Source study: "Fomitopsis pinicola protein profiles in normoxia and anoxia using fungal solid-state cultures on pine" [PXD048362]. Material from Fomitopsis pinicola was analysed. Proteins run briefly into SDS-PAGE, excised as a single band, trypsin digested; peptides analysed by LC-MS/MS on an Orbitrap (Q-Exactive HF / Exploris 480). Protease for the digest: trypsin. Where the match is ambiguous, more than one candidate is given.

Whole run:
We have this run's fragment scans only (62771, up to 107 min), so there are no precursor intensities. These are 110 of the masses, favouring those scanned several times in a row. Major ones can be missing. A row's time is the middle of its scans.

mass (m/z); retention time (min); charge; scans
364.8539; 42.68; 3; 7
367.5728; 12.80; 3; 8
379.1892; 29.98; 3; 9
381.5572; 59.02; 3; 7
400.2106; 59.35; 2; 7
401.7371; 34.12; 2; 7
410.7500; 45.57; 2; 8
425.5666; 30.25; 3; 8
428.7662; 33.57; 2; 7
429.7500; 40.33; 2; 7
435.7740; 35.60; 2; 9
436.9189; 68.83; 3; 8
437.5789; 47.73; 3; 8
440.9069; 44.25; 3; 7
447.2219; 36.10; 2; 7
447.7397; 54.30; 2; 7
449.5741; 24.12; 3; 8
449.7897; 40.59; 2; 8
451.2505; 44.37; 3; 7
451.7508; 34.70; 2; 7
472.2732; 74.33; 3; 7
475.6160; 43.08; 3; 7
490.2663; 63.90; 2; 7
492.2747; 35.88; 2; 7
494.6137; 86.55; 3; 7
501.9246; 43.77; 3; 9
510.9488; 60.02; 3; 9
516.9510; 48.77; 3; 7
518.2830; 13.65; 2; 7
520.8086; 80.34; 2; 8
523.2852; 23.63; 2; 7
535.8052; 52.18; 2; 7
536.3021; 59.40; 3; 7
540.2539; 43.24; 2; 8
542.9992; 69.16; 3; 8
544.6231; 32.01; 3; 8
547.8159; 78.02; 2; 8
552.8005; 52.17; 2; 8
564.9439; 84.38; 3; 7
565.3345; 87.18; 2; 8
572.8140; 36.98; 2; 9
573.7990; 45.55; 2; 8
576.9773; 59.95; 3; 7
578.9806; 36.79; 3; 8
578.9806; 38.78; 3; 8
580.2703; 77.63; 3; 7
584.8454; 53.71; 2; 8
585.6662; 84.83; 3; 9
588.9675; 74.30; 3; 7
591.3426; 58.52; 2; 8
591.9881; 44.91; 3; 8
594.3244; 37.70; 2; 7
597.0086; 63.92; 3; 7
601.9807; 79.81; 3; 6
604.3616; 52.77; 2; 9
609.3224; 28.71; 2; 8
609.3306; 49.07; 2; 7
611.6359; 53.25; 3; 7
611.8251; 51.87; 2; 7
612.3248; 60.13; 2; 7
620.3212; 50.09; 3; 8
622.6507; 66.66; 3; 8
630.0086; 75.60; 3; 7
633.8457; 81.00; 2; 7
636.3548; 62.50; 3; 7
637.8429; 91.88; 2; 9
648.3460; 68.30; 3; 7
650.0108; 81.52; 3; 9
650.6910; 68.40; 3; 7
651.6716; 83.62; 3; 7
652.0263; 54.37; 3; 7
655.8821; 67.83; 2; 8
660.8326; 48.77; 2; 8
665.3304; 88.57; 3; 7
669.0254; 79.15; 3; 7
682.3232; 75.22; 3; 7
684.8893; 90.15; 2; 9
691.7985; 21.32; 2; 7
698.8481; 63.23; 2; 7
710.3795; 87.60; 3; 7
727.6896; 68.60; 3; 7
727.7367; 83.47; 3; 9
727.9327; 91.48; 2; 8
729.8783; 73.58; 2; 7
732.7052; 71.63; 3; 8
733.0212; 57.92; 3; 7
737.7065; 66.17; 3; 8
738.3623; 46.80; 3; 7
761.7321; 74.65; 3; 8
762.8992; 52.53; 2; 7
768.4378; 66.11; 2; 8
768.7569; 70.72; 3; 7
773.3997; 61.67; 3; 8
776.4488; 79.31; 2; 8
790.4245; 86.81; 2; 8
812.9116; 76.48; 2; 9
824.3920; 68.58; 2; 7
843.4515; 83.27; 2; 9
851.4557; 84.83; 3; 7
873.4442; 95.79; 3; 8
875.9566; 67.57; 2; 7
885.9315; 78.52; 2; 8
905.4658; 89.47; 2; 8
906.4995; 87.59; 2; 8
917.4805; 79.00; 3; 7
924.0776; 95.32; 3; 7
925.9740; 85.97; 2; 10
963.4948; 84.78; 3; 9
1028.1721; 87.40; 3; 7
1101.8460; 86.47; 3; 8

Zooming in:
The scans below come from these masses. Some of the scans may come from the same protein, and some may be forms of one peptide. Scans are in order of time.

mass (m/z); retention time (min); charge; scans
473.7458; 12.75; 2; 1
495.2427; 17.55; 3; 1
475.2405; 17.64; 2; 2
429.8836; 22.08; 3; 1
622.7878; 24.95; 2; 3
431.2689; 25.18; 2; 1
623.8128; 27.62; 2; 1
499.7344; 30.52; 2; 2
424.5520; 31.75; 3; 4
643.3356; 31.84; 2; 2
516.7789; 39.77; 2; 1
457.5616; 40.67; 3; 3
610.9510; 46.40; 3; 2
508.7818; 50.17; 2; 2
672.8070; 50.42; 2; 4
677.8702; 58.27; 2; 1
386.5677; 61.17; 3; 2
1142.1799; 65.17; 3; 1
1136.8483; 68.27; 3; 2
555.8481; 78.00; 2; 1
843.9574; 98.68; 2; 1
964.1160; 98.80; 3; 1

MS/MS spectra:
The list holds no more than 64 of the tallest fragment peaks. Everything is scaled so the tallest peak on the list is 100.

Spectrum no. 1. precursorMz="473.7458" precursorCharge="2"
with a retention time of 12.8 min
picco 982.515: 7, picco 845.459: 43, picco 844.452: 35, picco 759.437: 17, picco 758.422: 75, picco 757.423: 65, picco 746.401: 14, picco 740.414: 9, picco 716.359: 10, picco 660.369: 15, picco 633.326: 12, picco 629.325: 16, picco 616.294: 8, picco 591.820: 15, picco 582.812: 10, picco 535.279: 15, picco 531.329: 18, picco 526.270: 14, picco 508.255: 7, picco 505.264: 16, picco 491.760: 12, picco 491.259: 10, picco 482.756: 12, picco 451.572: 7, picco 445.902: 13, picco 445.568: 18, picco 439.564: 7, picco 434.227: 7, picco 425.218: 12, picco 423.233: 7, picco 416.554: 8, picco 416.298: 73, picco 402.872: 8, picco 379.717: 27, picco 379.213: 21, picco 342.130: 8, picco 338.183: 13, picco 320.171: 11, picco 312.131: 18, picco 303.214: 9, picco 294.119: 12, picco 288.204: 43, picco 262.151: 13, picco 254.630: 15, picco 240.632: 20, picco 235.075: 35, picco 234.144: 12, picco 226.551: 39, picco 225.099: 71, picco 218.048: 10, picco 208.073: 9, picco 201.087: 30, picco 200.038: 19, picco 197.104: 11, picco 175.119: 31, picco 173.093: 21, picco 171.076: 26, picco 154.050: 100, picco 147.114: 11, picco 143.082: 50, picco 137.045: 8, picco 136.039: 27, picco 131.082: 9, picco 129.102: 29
Peak labels: 201.087 = b2+, 129.102 = y1-H2O+, 173.093 = a2+, 505.264 = y5+, 746.401 = y7+, 633.326 = y6+, 234.144 = y2+, 147.114 = y1+, 616.294 = y6-NH3+, 434.227 = y4+
Shortlist:
1. AELQAAESK (prob. 0.90)
Apparently also in the isolation window: SM[Oxidation]ISHSPEDLRK (3+, m/z 472.57): 235.075 = b2+, 303.214 = y2+, 416.298 = y3+, 531.329 = y4+, 660.369 = y5+, 757.423 = y6+, 844.452 = y7+

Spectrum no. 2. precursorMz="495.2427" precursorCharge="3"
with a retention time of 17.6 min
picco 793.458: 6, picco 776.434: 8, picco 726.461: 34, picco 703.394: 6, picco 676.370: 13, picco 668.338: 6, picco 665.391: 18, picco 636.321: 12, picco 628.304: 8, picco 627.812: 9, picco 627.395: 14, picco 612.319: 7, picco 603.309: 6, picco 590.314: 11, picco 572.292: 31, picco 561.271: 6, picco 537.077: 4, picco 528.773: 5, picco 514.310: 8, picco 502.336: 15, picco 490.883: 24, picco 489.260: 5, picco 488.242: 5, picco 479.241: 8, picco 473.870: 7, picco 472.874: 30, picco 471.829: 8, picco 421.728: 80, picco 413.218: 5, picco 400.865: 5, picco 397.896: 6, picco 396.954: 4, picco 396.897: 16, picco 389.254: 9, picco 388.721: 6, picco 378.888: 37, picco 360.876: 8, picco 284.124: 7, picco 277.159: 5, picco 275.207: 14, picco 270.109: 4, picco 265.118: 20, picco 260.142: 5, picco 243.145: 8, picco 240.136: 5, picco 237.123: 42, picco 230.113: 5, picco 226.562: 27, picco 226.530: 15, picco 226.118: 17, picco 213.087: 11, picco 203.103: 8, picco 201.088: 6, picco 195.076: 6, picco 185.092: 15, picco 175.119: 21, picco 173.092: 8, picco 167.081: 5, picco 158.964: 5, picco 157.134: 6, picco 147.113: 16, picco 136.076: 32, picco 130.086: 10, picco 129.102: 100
Peak labels: 421.728 = y7++, 572.292 = y10++, 175.119 = y1+, 185.092 = a2+, 636.321 = y11++, 213.087 = b2+, 627.812 = y11-NH3++, 479.241 = y8++, 195.076 = b2-H2O+, 668.338 = internal PTRPTD, 488.242 = y4+, 413.218 = y7-NH3++, 528.773 = y9++
Shortlist:
1. DPQSVDPTRPTDR (prob. 0.99)
Apparently also in the isolation window: MKETAEQYLNKK (3+, m/z 494.93): 147.113 = y1+, 260.142 = b2+, 275.207 = y2+, 389.254 = y3+, 502.336 = y4+, 561.271 = b5+, 793.458 = y6+

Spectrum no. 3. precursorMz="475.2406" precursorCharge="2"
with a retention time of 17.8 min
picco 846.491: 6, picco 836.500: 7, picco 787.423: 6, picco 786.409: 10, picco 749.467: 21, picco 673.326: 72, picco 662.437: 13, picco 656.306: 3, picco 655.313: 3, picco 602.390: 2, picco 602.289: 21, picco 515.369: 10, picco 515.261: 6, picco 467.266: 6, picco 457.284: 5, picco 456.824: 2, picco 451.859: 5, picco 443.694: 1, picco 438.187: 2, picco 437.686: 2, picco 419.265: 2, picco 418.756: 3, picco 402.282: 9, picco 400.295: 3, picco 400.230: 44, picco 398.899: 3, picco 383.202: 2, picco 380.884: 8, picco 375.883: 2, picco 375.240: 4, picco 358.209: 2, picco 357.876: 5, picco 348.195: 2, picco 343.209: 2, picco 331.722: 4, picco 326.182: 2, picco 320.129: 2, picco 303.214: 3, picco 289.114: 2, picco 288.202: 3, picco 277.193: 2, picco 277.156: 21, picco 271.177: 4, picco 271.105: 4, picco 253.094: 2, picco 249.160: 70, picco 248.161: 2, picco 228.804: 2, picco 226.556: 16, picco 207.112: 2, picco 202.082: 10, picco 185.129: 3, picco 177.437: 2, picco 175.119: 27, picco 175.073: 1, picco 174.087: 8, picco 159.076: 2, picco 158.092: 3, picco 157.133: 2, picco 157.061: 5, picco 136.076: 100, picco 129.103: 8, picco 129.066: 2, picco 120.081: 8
Peak labels: 136.076 = immonium Y, 673.326 = y7+, 249.160 = a2+, 400.230 = y4+, 175.119 = y1+, 277.156 = b2+, 602.289 = y6+, 786.409 = y8+, 515.261 = y5+, 655.313 = y7-H2O+, 185.129 = internal LA, 158.092 = y1-NH3+, 656.306 = y7-NH3+, 157.133 = internal LA-CO, 348.195 = b3+, 383.202 = y4-NH3+, 326.182 = y3-NH3+, 159.076 = internal AS, 343.209 = y3+
Shortlist:
1. YLASDGPAR (prob. 0.99)
Apparently also in the isolation window: NSSFIVKR (2+, m/z 475.77): 202.082 = b2+, 289.114 = b3+, 303.214 = y2+, 402.282 = y3+, 515.369 = y4+, 662.437 = y5+, 749.467 = y6+, 836.500 = y7+

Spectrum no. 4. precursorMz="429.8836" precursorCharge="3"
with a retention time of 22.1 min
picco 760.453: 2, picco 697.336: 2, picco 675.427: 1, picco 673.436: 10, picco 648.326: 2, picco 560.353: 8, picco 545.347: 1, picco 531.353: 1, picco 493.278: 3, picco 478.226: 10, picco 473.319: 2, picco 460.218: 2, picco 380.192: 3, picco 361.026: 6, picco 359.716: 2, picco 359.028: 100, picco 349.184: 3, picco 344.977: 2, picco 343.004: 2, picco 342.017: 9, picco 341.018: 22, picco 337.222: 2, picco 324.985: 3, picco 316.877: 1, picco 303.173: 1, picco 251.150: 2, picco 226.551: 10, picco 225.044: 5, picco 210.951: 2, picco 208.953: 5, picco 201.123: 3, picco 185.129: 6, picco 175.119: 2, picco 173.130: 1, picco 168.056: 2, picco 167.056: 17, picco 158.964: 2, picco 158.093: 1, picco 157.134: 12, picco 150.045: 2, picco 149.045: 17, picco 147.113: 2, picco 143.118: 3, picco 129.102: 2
Peak labels: 478.226 = y4+, 349.184 = y3+, 380.192 = b3+, 493.278 = b4+, 460.218 = y4-H2O+, 251.150 = b2+, 175.119 = y1+, 697.336 = b6+, 648.326 = y6+, 158.093 = y1-NH3+
Shortlist:
1. LHEIM[Oxidation]GIESSR (prob. 0.90)

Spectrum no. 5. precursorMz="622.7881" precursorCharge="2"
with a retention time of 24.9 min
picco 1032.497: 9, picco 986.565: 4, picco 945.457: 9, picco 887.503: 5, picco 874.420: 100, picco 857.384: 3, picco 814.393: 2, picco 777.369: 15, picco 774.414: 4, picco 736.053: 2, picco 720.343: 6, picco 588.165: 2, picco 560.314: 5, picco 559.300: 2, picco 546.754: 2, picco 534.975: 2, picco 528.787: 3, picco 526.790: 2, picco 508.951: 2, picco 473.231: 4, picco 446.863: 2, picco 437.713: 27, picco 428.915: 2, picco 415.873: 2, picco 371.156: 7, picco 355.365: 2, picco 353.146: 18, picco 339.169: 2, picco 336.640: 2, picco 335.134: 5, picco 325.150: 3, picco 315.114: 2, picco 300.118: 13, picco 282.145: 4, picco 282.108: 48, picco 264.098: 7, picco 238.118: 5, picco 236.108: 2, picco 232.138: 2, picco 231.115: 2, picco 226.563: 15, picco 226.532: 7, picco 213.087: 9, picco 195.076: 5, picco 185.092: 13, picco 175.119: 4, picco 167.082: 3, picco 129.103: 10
Peak labels: 874.420 = y9+, 282.108 = b3-H2O+, 437.713 = y9++, 353.146 = b4-H2O+, 777.369 = y8+, 185.092 = a2+, 300.118 = b3+, 213.087 = b2+, 1032.497 = y11+, 945.457 = y10+, 371.156 = b4+, 720.343 = y7+, 195.076 = b2-H2O+, 560.314 = y6+, 473.231 = y10++, 175.119 = y1+, 857.384 = y9-NH3+, 315.114 = internal PGC[Carbamidomethyl], 232.138 = y2+
Shortlist:
1. DPSAPGC[Carbamidomethyl]GSALGR (prob. 0.99)

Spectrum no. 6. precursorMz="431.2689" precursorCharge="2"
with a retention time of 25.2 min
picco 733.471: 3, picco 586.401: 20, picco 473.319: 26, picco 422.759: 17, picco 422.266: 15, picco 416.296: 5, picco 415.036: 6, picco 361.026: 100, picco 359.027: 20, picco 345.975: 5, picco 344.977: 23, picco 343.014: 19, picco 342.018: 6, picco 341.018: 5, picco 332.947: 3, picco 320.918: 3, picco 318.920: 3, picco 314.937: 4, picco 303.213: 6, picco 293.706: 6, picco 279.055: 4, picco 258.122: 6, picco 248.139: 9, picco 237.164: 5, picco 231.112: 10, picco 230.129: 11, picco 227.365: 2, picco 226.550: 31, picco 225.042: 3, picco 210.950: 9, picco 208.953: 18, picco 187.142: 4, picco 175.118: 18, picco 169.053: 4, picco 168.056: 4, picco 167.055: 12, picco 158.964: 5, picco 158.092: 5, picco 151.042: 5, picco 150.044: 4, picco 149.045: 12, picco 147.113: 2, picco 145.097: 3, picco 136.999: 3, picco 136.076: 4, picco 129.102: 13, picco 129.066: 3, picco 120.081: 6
Peak labels: 473.319 = y4+, 586.401 = y5+, 175.118 = y1+, 422.759 = parent-NH3++, 422.266 = parent-H2O++, 248.139 = a2+, 120.081 = immonium F, 258.122 = b2-H2O+, 303.213 = y2+, 293.706 = y5++, 158.092 = y1-NH3+, 237.164 = y4++, 416.296 = y3+, 733.471 = y6+
Shortlist:
1. QFLGLKR (prob. 0.99)

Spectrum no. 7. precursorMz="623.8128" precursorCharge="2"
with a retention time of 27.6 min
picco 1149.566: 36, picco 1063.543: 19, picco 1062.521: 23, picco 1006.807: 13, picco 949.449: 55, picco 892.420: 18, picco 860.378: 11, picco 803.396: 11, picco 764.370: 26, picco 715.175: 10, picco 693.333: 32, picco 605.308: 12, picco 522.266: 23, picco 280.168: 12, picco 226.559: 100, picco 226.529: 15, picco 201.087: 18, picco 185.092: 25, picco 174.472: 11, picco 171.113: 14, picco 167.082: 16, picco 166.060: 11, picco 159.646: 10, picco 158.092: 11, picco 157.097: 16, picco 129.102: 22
Peak labels: 949.449 = y9+, 1149.566 = y11+, 693.333 = y6+, 764.370 = y7+, 185.092 = b2+, 522.266 = y4+, 892.420 = y8+, 167.082 = b2-H2O+, 157.097 = a2+, 171.113 = internal LG, 280.168 = b3-H2O+, 158.092 = y1-NH3+
Shortlist:
1. PSLGQAGNPYSR (prob. 0.99)

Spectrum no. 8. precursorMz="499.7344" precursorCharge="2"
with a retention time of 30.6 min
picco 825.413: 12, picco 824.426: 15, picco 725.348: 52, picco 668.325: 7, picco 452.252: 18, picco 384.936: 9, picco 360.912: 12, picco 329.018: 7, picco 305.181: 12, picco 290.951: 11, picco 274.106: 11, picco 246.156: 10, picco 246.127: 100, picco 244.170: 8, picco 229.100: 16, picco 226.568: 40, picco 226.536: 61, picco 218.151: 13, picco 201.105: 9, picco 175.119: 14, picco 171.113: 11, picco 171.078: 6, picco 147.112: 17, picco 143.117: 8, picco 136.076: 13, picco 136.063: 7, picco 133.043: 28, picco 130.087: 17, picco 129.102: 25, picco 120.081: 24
Peak labels: 246.127 = a2+, 725.348 = y7+, 133.043 = a1+, 129.102 = y1-H2O+, 120.081 = immonium F, 452.252 = y4+, 147.112 = y1+, 130.087 = y1-NH3+, 218.151 = y2+, 305.181 = y3+, 171.113 = internal LG, 274.106 = internal GTD, 143.117 = internal LG-CO, 668.325 = y6+
Shortlist:
1. C[Carbamidomethyl]LGTDFSAK (prob. 0.99)

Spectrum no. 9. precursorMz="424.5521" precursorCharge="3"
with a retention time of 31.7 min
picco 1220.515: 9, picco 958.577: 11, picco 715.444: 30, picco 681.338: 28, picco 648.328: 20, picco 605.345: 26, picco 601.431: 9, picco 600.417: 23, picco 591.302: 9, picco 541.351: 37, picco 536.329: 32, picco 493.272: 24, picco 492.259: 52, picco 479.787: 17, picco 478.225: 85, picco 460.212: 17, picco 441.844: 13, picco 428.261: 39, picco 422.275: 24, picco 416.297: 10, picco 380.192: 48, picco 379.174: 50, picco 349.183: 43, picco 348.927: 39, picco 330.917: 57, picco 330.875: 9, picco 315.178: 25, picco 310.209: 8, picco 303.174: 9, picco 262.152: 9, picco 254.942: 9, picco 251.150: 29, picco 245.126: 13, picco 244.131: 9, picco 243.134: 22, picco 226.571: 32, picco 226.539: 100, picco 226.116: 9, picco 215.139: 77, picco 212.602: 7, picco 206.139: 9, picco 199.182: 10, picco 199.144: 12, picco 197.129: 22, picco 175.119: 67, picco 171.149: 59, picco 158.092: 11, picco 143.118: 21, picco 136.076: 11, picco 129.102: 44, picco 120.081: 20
Relative to scan 4, this peptide measures about 15.99 Da lighter. Recurring here: that scan's b2+, b3+, b4+, y1+, y3+, y4+ and y6+. Shifted by that mass: that scan's b6+ to 681.338.
Peak labels: 478.225 = y4+, 175.119 = y1+, 380.192 = b3+, 349.183 = y3+, 251.150 = b2+, 681.338 = b6+, 493.272 = b4+, 648.328 = y6+, 460.212 = y4-H2O+, 245.126 = y2-NH3+, 158.092 = y1-NH3+, 591.302 = y5+, 262.152 = y2+
Shortlist:
1. LHEIMGIESSR (prob. 0.99)

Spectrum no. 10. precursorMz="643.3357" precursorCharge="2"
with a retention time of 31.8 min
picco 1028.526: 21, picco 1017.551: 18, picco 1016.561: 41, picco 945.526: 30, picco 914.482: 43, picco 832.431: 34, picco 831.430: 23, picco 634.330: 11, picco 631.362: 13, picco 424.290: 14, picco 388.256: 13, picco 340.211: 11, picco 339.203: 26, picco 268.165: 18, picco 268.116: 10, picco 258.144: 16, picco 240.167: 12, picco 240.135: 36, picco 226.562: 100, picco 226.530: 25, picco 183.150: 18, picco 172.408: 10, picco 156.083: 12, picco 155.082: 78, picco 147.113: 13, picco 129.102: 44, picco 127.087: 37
Peak labels: 129.102 = y1-H2O+, 914.482 = y8+, 240.135 = b2-H2O+, 1028.526 = y9+, 258.144 = b2+, 147.113 = y1+, 631.362 = y5+, 634.330 = parent-H2O++
Shortlist:
1. EKNPADEILEK (prob. 0.90)

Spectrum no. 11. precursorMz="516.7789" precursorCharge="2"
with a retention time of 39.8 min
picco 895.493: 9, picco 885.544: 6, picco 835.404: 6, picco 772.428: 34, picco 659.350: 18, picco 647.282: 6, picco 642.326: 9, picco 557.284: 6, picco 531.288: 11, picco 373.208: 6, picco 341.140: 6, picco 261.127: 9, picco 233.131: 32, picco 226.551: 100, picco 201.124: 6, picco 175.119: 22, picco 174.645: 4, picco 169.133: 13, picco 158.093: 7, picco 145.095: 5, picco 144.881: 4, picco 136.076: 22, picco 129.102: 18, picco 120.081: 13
Peak labels: 772.428 = y6+, 233.131 = a2+, 175.119 = y1+, 659.350 = y5+, 531.288 = y4+, 261.127 = b2+, 642.326 = y5-NH3+, 158.093 = y1-NH3+
Shortlist:
1. M[Oxidation]LLQLNER (prob. 0.99)

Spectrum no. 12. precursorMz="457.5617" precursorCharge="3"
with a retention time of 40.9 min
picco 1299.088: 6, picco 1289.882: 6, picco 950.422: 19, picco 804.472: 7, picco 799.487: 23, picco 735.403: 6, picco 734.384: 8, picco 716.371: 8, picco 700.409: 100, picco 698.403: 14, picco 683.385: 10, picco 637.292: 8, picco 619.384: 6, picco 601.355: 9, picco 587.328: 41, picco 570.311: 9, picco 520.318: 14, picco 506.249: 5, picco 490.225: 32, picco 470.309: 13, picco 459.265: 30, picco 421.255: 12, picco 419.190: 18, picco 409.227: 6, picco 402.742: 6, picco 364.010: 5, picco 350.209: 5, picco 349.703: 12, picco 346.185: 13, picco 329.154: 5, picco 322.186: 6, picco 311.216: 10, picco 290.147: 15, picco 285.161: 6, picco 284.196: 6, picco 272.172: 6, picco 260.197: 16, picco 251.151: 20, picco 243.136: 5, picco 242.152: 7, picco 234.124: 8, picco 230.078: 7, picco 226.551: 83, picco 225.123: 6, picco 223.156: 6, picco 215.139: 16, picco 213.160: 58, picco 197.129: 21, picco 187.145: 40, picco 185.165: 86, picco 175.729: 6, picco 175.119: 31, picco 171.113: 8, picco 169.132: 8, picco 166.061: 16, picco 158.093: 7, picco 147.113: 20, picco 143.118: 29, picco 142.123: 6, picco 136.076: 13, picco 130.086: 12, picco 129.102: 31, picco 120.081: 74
Peak labels: 120.081 = immonium F, 490.225 = y4+, 175.119 = y1+, 143.118 = a2+, 950.422 = y8+, 419.190 = y3+, 290.147 = y2+, 421.255 = b4+, 734.384 = b7+, 637.292 = y5+, 171.113 = b2+, 716.371 = b7-H2O+, 158.093 = y1-NH3+, 284.196 = b3+
Shortlist:
1. GLLHPDTFAEDR (prob. 0.99)
Apparently also in the isolation window: IVIQLNGR (2+, m/z 456.78): 213.160 = b2+, 346.185 = y3+, 459.265 = y4+, 587.328 = y5+, 700.409 = y6+

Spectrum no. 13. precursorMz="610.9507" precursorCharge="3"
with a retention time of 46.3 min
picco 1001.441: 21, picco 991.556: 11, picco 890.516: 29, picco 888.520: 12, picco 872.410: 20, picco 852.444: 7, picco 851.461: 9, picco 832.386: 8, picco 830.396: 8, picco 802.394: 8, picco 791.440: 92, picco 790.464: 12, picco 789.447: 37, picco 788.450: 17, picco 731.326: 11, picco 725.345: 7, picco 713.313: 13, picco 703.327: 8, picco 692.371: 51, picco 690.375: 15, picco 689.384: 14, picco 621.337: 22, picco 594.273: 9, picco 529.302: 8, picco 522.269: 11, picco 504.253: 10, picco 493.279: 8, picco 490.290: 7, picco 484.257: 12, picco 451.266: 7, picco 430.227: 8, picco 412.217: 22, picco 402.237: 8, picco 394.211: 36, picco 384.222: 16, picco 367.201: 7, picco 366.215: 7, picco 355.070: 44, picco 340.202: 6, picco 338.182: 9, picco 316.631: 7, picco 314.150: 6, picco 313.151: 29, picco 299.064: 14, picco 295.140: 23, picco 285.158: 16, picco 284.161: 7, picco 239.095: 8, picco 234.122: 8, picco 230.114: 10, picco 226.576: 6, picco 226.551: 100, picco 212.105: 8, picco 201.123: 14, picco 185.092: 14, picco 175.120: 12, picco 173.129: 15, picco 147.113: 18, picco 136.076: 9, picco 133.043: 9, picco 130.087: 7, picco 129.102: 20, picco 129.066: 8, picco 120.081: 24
Peak labels: 120.081 = immonium F, 1001.441 = y7+, 872.410 = y6+, 713.313 = b7-H2O+, 175.120 = y1+, 484.257 = b5+, 731.326 = b7+, 133.043 = immonium C(cam), 594.273 = y9++, 338.182 = y2+, 136.076 = immonium Y, 830.396 = b8+, 703.327 = a7+, 802.394 = a8+, 234.122 = b5-NH3++, 725.345 = y5+, 451.266 = y3+
Shortlist:
1. GRGNVC[Carbamidomethyl]SVEFNC[Carbamidomethyl]LYR (prob. 0.99)

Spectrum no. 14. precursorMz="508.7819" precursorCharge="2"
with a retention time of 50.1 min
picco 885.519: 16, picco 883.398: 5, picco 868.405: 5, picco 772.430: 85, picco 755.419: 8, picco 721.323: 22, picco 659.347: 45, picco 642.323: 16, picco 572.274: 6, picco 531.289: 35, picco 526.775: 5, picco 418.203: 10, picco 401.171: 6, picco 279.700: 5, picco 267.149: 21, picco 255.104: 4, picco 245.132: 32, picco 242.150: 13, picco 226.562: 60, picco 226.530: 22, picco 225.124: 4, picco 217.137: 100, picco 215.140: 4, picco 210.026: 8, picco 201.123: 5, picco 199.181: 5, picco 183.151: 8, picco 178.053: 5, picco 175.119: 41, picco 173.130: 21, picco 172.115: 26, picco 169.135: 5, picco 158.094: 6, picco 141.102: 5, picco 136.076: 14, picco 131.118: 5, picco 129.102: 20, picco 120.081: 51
Compared with scan 11, this peptide measures about 15.99 Da lighter. The peaks in common include scan 11's y1+, y4+, y5+ and y6+. Shifted by that mass: scan 11's b2+ to 245.132.
Peak labels: 217.137 = a2+, 772.430 = y6+, 659.347 = y5+, 175.119 = y1+, 531.289 = y4+, 245.132 = b2+, 885.519 = y7+, 642.323 = y5-NH3+, 242.150 = internal LQ, 418.203 = y3+, 158.094 = y1-NH3+
Shortlist:
1. MLLQLNER (prob. 0.99)

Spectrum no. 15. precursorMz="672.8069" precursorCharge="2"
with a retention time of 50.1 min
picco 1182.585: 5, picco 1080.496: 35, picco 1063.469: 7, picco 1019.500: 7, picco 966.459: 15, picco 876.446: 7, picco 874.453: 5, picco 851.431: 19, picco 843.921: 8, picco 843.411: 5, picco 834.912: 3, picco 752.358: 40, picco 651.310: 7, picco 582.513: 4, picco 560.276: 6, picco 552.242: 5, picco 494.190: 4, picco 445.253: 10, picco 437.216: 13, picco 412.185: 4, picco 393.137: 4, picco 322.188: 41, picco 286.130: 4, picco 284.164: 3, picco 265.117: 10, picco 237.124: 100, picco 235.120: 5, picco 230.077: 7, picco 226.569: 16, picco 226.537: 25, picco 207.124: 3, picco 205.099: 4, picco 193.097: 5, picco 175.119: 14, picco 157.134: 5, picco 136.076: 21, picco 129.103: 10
Peak labels: 237.124 = a2+, 322.188 = y2+, 752.358 = y6+, 1080.496 = y9+, 136.076 = immonium Y, 851.431 = y7+, 966.459 = y8+, 175.119 = y1+, 437.216 = y3+, 265.117 = b2+, 651.310 = y5+, 230.077 = internal ND, 1063.469 = y9-NH3+, 552.242 = y4+, 494.190 = b4+
Shortlist:
1. TYNDVTVN[Deamidated]DFR (prob. 0.99)

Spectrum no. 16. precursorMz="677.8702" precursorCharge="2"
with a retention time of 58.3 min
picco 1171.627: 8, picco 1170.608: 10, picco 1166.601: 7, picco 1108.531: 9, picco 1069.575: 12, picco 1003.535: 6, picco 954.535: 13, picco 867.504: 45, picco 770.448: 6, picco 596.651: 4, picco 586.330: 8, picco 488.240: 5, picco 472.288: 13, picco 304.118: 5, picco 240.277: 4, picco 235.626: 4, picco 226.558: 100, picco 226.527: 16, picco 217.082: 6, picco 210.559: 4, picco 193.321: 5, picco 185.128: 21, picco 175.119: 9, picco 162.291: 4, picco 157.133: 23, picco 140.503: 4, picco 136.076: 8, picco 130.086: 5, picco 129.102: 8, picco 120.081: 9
Peak labels: 867.504 = y8+, 157.133 = a2+, 185.128 = b2+, 954.535 = y9+, 472.288 = y4+, 1170.608 = y11+, 175.119 = y1+, 586.330 = y5+, 217.082 = internal TD, 770.448 = y7+, 488.240 = b5+
Shortlist:
1. ALTDSPALNPLSR (prob. 0.99)

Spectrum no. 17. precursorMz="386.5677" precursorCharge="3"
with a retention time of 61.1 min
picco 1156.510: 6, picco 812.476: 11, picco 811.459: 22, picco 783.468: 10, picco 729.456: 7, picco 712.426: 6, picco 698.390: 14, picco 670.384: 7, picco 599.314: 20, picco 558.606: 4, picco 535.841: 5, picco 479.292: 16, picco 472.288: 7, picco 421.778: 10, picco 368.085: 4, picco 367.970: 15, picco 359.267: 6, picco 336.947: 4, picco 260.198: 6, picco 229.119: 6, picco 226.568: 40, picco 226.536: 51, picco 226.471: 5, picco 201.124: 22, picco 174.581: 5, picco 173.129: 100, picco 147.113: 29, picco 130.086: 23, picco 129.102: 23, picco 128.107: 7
Peak labels: 173.129 = a2+, 147.113 = y1+, 129.102 = y1-H2O+, 130.086 = y1-NH3+, 201.124 = b2+, 479.292 = y8++, 421.778 = y7++, 260.198 = y2+, 229.119 = internal LD, 359.267 = y3+
Shortlist:
1. SLDIVRDVLK (prob. 0.99)

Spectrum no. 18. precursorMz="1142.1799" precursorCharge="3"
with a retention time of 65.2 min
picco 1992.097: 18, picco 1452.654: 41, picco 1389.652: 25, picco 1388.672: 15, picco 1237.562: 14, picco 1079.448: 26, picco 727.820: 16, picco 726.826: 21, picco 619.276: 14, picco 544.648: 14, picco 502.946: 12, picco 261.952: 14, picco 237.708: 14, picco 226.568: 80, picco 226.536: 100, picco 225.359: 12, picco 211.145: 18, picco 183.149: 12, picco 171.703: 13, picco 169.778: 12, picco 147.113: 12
Peak labels: 1452.654 = y12+, 1079.448 = y9+, 726.826 = y12++, 1237.562 = b11+, 619.276 = b11++, 147.113 = y1+
Shortlist:
1. TNHENPSINETSSYVDLAPLYGNNQEM[Oxidation]QDK (prob. 0.60)
2. other (prob. 0.40)

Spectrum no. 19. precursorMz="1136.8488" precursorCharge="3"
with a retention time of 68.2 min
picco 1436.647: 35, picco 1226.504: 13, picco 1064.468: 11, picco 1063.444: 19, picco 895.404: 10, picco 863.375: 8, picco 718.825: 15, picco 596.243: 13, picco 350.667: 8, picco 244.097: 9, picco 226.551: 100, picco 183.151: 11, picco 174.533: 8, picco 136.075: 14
Peak labels: 1436.647 = y12+, 1063.444 = y9+, 718.825 = y12++, 136.075 = immonium Y, 1226.504 = y10+, 596.243 = b5+
Shortlist:
1. TNHENPSINETSSYVDLAPLYGNNQEMQDK (prob. 0.60)
2. other (prob. 0.40)

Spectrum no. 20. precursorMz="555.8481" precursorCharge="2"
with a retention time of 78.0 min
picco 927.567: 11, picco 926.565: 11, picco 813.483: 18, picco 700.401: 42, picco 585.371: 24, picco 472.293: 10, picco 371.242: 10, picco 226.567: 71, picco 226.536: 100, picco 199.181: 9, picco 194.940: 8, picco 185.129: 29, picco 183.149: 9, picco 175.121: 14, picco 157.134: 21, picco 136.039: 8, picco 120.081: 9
Peak labels: 700.401 = y6+, 185.129 = b2+, 585.371 = y5+, 157.134 = a2+, 813.483 = y7+, 175.121 = y1+, 927.567 = y8+ iso1, 926.565 = y8+, 472.293 = y4+, 371.242 = y3+
Shortlist:
1. ALLLDLTPVR (prob. 0.99)

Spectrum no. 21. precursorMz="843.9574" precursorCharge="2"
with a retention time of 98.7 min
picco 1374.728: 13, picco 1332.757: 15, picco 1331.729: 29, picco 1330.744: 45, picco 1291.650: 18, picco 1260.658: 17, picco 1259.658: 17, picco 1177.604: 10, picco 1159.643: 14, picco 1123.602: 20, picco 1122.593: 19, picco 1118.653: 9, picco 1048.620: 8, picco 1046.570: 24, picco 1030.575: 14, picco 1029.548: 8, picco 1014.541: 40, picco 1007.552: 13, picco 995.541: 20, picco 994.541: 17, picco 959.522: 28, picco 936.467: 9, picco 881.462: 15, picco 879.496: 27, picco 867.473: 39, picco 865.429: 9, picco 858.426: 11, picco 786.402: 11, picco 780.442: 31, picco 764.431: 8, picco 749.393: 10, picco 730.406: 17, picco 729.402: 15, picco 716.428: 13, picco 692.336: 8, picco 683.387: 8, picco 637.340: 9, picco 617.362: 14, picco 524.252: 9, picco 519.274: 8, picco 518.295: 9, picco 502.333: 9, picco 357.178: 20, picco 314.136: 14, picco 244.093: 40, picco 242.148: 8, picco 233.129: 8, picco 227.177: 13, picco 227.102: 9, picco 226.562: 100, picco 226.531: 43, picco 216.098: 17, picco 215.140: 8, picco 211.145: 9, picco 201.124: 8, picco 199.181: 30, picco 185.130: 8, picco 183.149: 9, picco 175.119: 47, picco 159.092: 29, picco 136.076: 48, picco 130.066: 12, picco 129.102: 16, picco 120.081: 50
Peak labels: 120.081 = immonium F, 175.119 = y1+, 1330.744 = y12+, 244.093 = b2+, 357.178 = b3+, 216.098 = a2+, 617.362 = y5+, 1118.653 = y10+, 502.333 = y4+, 242.148 = internal AGL, 764.431 = y6+
Shortlist:
1. NELPDAGLIFDTLLR (prob. 0.99)

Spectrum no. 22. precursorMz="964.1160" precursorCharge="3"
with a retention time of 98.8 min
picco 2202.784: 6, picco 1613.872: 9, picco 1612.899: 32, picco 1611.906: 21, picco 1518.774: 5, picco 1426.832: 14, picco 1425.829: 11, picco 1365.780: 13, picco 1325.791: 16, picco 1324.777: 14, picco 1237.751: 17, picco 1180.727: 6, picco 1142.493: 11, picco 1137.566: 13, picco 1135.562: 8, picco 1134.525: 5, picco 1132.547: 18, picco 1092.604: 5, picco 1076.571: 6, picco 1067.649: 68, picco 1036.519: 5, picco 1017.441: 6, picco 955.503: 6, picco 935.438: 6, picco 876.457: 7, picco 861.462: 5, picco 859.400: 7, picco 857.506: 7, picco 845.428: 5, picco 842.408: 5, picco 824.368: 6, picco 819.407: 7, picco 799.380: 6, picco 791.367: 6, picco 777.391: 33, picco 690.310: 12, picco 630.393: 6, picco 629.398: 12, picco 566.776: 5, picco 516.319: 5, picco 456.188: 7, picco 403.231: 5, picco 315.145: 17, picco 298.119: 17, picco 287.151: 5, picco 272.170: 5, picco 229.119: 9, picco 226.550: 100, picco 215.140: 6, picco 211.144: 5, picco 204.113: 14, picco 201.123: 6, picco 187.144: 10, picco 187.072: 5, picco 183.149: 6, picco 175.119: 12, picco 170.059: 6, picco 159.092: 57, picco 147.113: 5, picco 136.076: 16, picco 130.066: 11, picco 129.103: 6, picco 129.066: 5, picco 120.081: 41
Peak labels: 159.092 = immonium W, 120.081 = immonium F, 1132.547 = y10+, 690.310 = y6+, 187.144 = a2+, 791.367 = y7+, 129.103 = y1-H2O+, 215.140 = b2+, 566.776 = y10++, 147.113 = y1+
Shortlist:
1. TLPEQFSADSTFTWFPLMTPEAMDK (prob. 0.60)
2. other (prob. 0.40)

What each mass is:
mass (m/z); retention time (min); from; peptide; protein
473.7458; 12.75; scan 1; AELQAAESK; AP complex subunit beta (S8EPG5)
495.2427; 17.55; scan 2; DPQSVDPTRPTDR; Linoleate diol synthase (S8FQU7)
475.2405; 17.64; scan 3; YLASDGPAR; Linoleate diol synthase (S8FQU7)
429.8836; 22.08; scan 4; LHEIM[Oxidation]GIESSR; Linoleate diol synthase (S8FQU7)
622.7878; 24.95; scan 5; DPSAPGC[Carbamidomethyl]GSALGR; Linoleate diol synthase (S8FQU7)
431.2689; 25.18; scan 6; QFLGLKR; Linoleate diol synthase (S8FQU7)
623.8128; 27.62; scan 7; PSLGQAGNPYSR; Linoleate diol synthase (S8FQU7)
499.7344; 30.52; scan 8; C[Carbamidomethyl]LGTDFSAK; Linoleate diol synthase (S8FQU7)
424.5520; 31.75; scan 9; LHEIMGIESSR; Linoleate diol synthase (S8FQU7)
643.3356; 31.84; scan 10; EKNPADEILEK; Linoleate diol synthase (S8FQU7)
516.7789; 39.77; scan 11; M[Oxidation]LLQLNER; Linoleate diol synthase (S8FQU7)
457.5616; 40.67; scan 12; GLLHPDTFAEDR; Linoleate diol synthase (S8FQU7)
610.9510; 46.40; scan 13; GRGNVC[Carbamidomethyl]SVEFNC[Carbamidomethyl]LYR; Linoleate diol synthase (S8FQU7)
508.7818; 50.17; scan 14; MLLQLNER; Linoleate diol synthase (S8FQU7)
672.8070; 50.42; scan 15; TYNDVTVN[Deamidated]DFR; Linoleate diol synthase (S8FQU7)
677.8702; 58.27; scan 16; ALTDSPALNPLSR; AP complex subunit beta (S8EPG5)
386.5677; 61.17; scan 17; SLDIVRDVLK; Linoleate diol synthase (S8FQU7)
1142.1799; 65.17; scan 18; TNHENPSINETSSYVDLAPLYGNNQEM[Oxidation]QDK (uncertain); Linoleate diol synthase (S8FQU7), if the peptide is right
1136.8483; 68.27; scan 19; TNHENPSINETSSYVDLAPLYGNNQEMQDK (uncertain); Linoleate diol synthase (S8FQU7), if the peptide is right
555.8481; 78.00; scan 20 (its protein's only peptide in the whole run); ALLLDLTPVR; AAA+ ATPase domain-containing protein (S8DSE0) (rests on one peptide)
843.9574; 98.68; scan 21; NELPDAGLIFDTLLR; Linoleate diol synthase (S8FQU7)
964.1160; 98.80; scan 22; TLPEQFSADSTFTWFPLMTPEAMDK (uncertain); Linoleate diol synthase (S8FQU7), if the peptide is right

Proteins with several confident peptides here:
- Scans 1 and 16: 2 peptides of AP complex subunit beta (FOMPIDRAFT_1034013, S8EPG5, Fomitopsis schrenkii). These scans cover residues 22-30 and 596-608 of its 730 residues.
- Scans 2, 3, 4, 5, 6, 7, 8, 9, 10, 11, 12, 13, 14, 15, 17 and 21: 14 peptides of Linoleate diol synthase (FOMPIDRAFT_99109, S8FQU7, Fomitopsis schrenkii). These scans cover residues 129-140, 151-165, 231-242, 267-274, 354-368, 393-403, 463-473, 485-491, 582-594, 734-743, 839-849 and 966-996 of its 1055 residues. Scans 18, 19 and 22 may belong here too.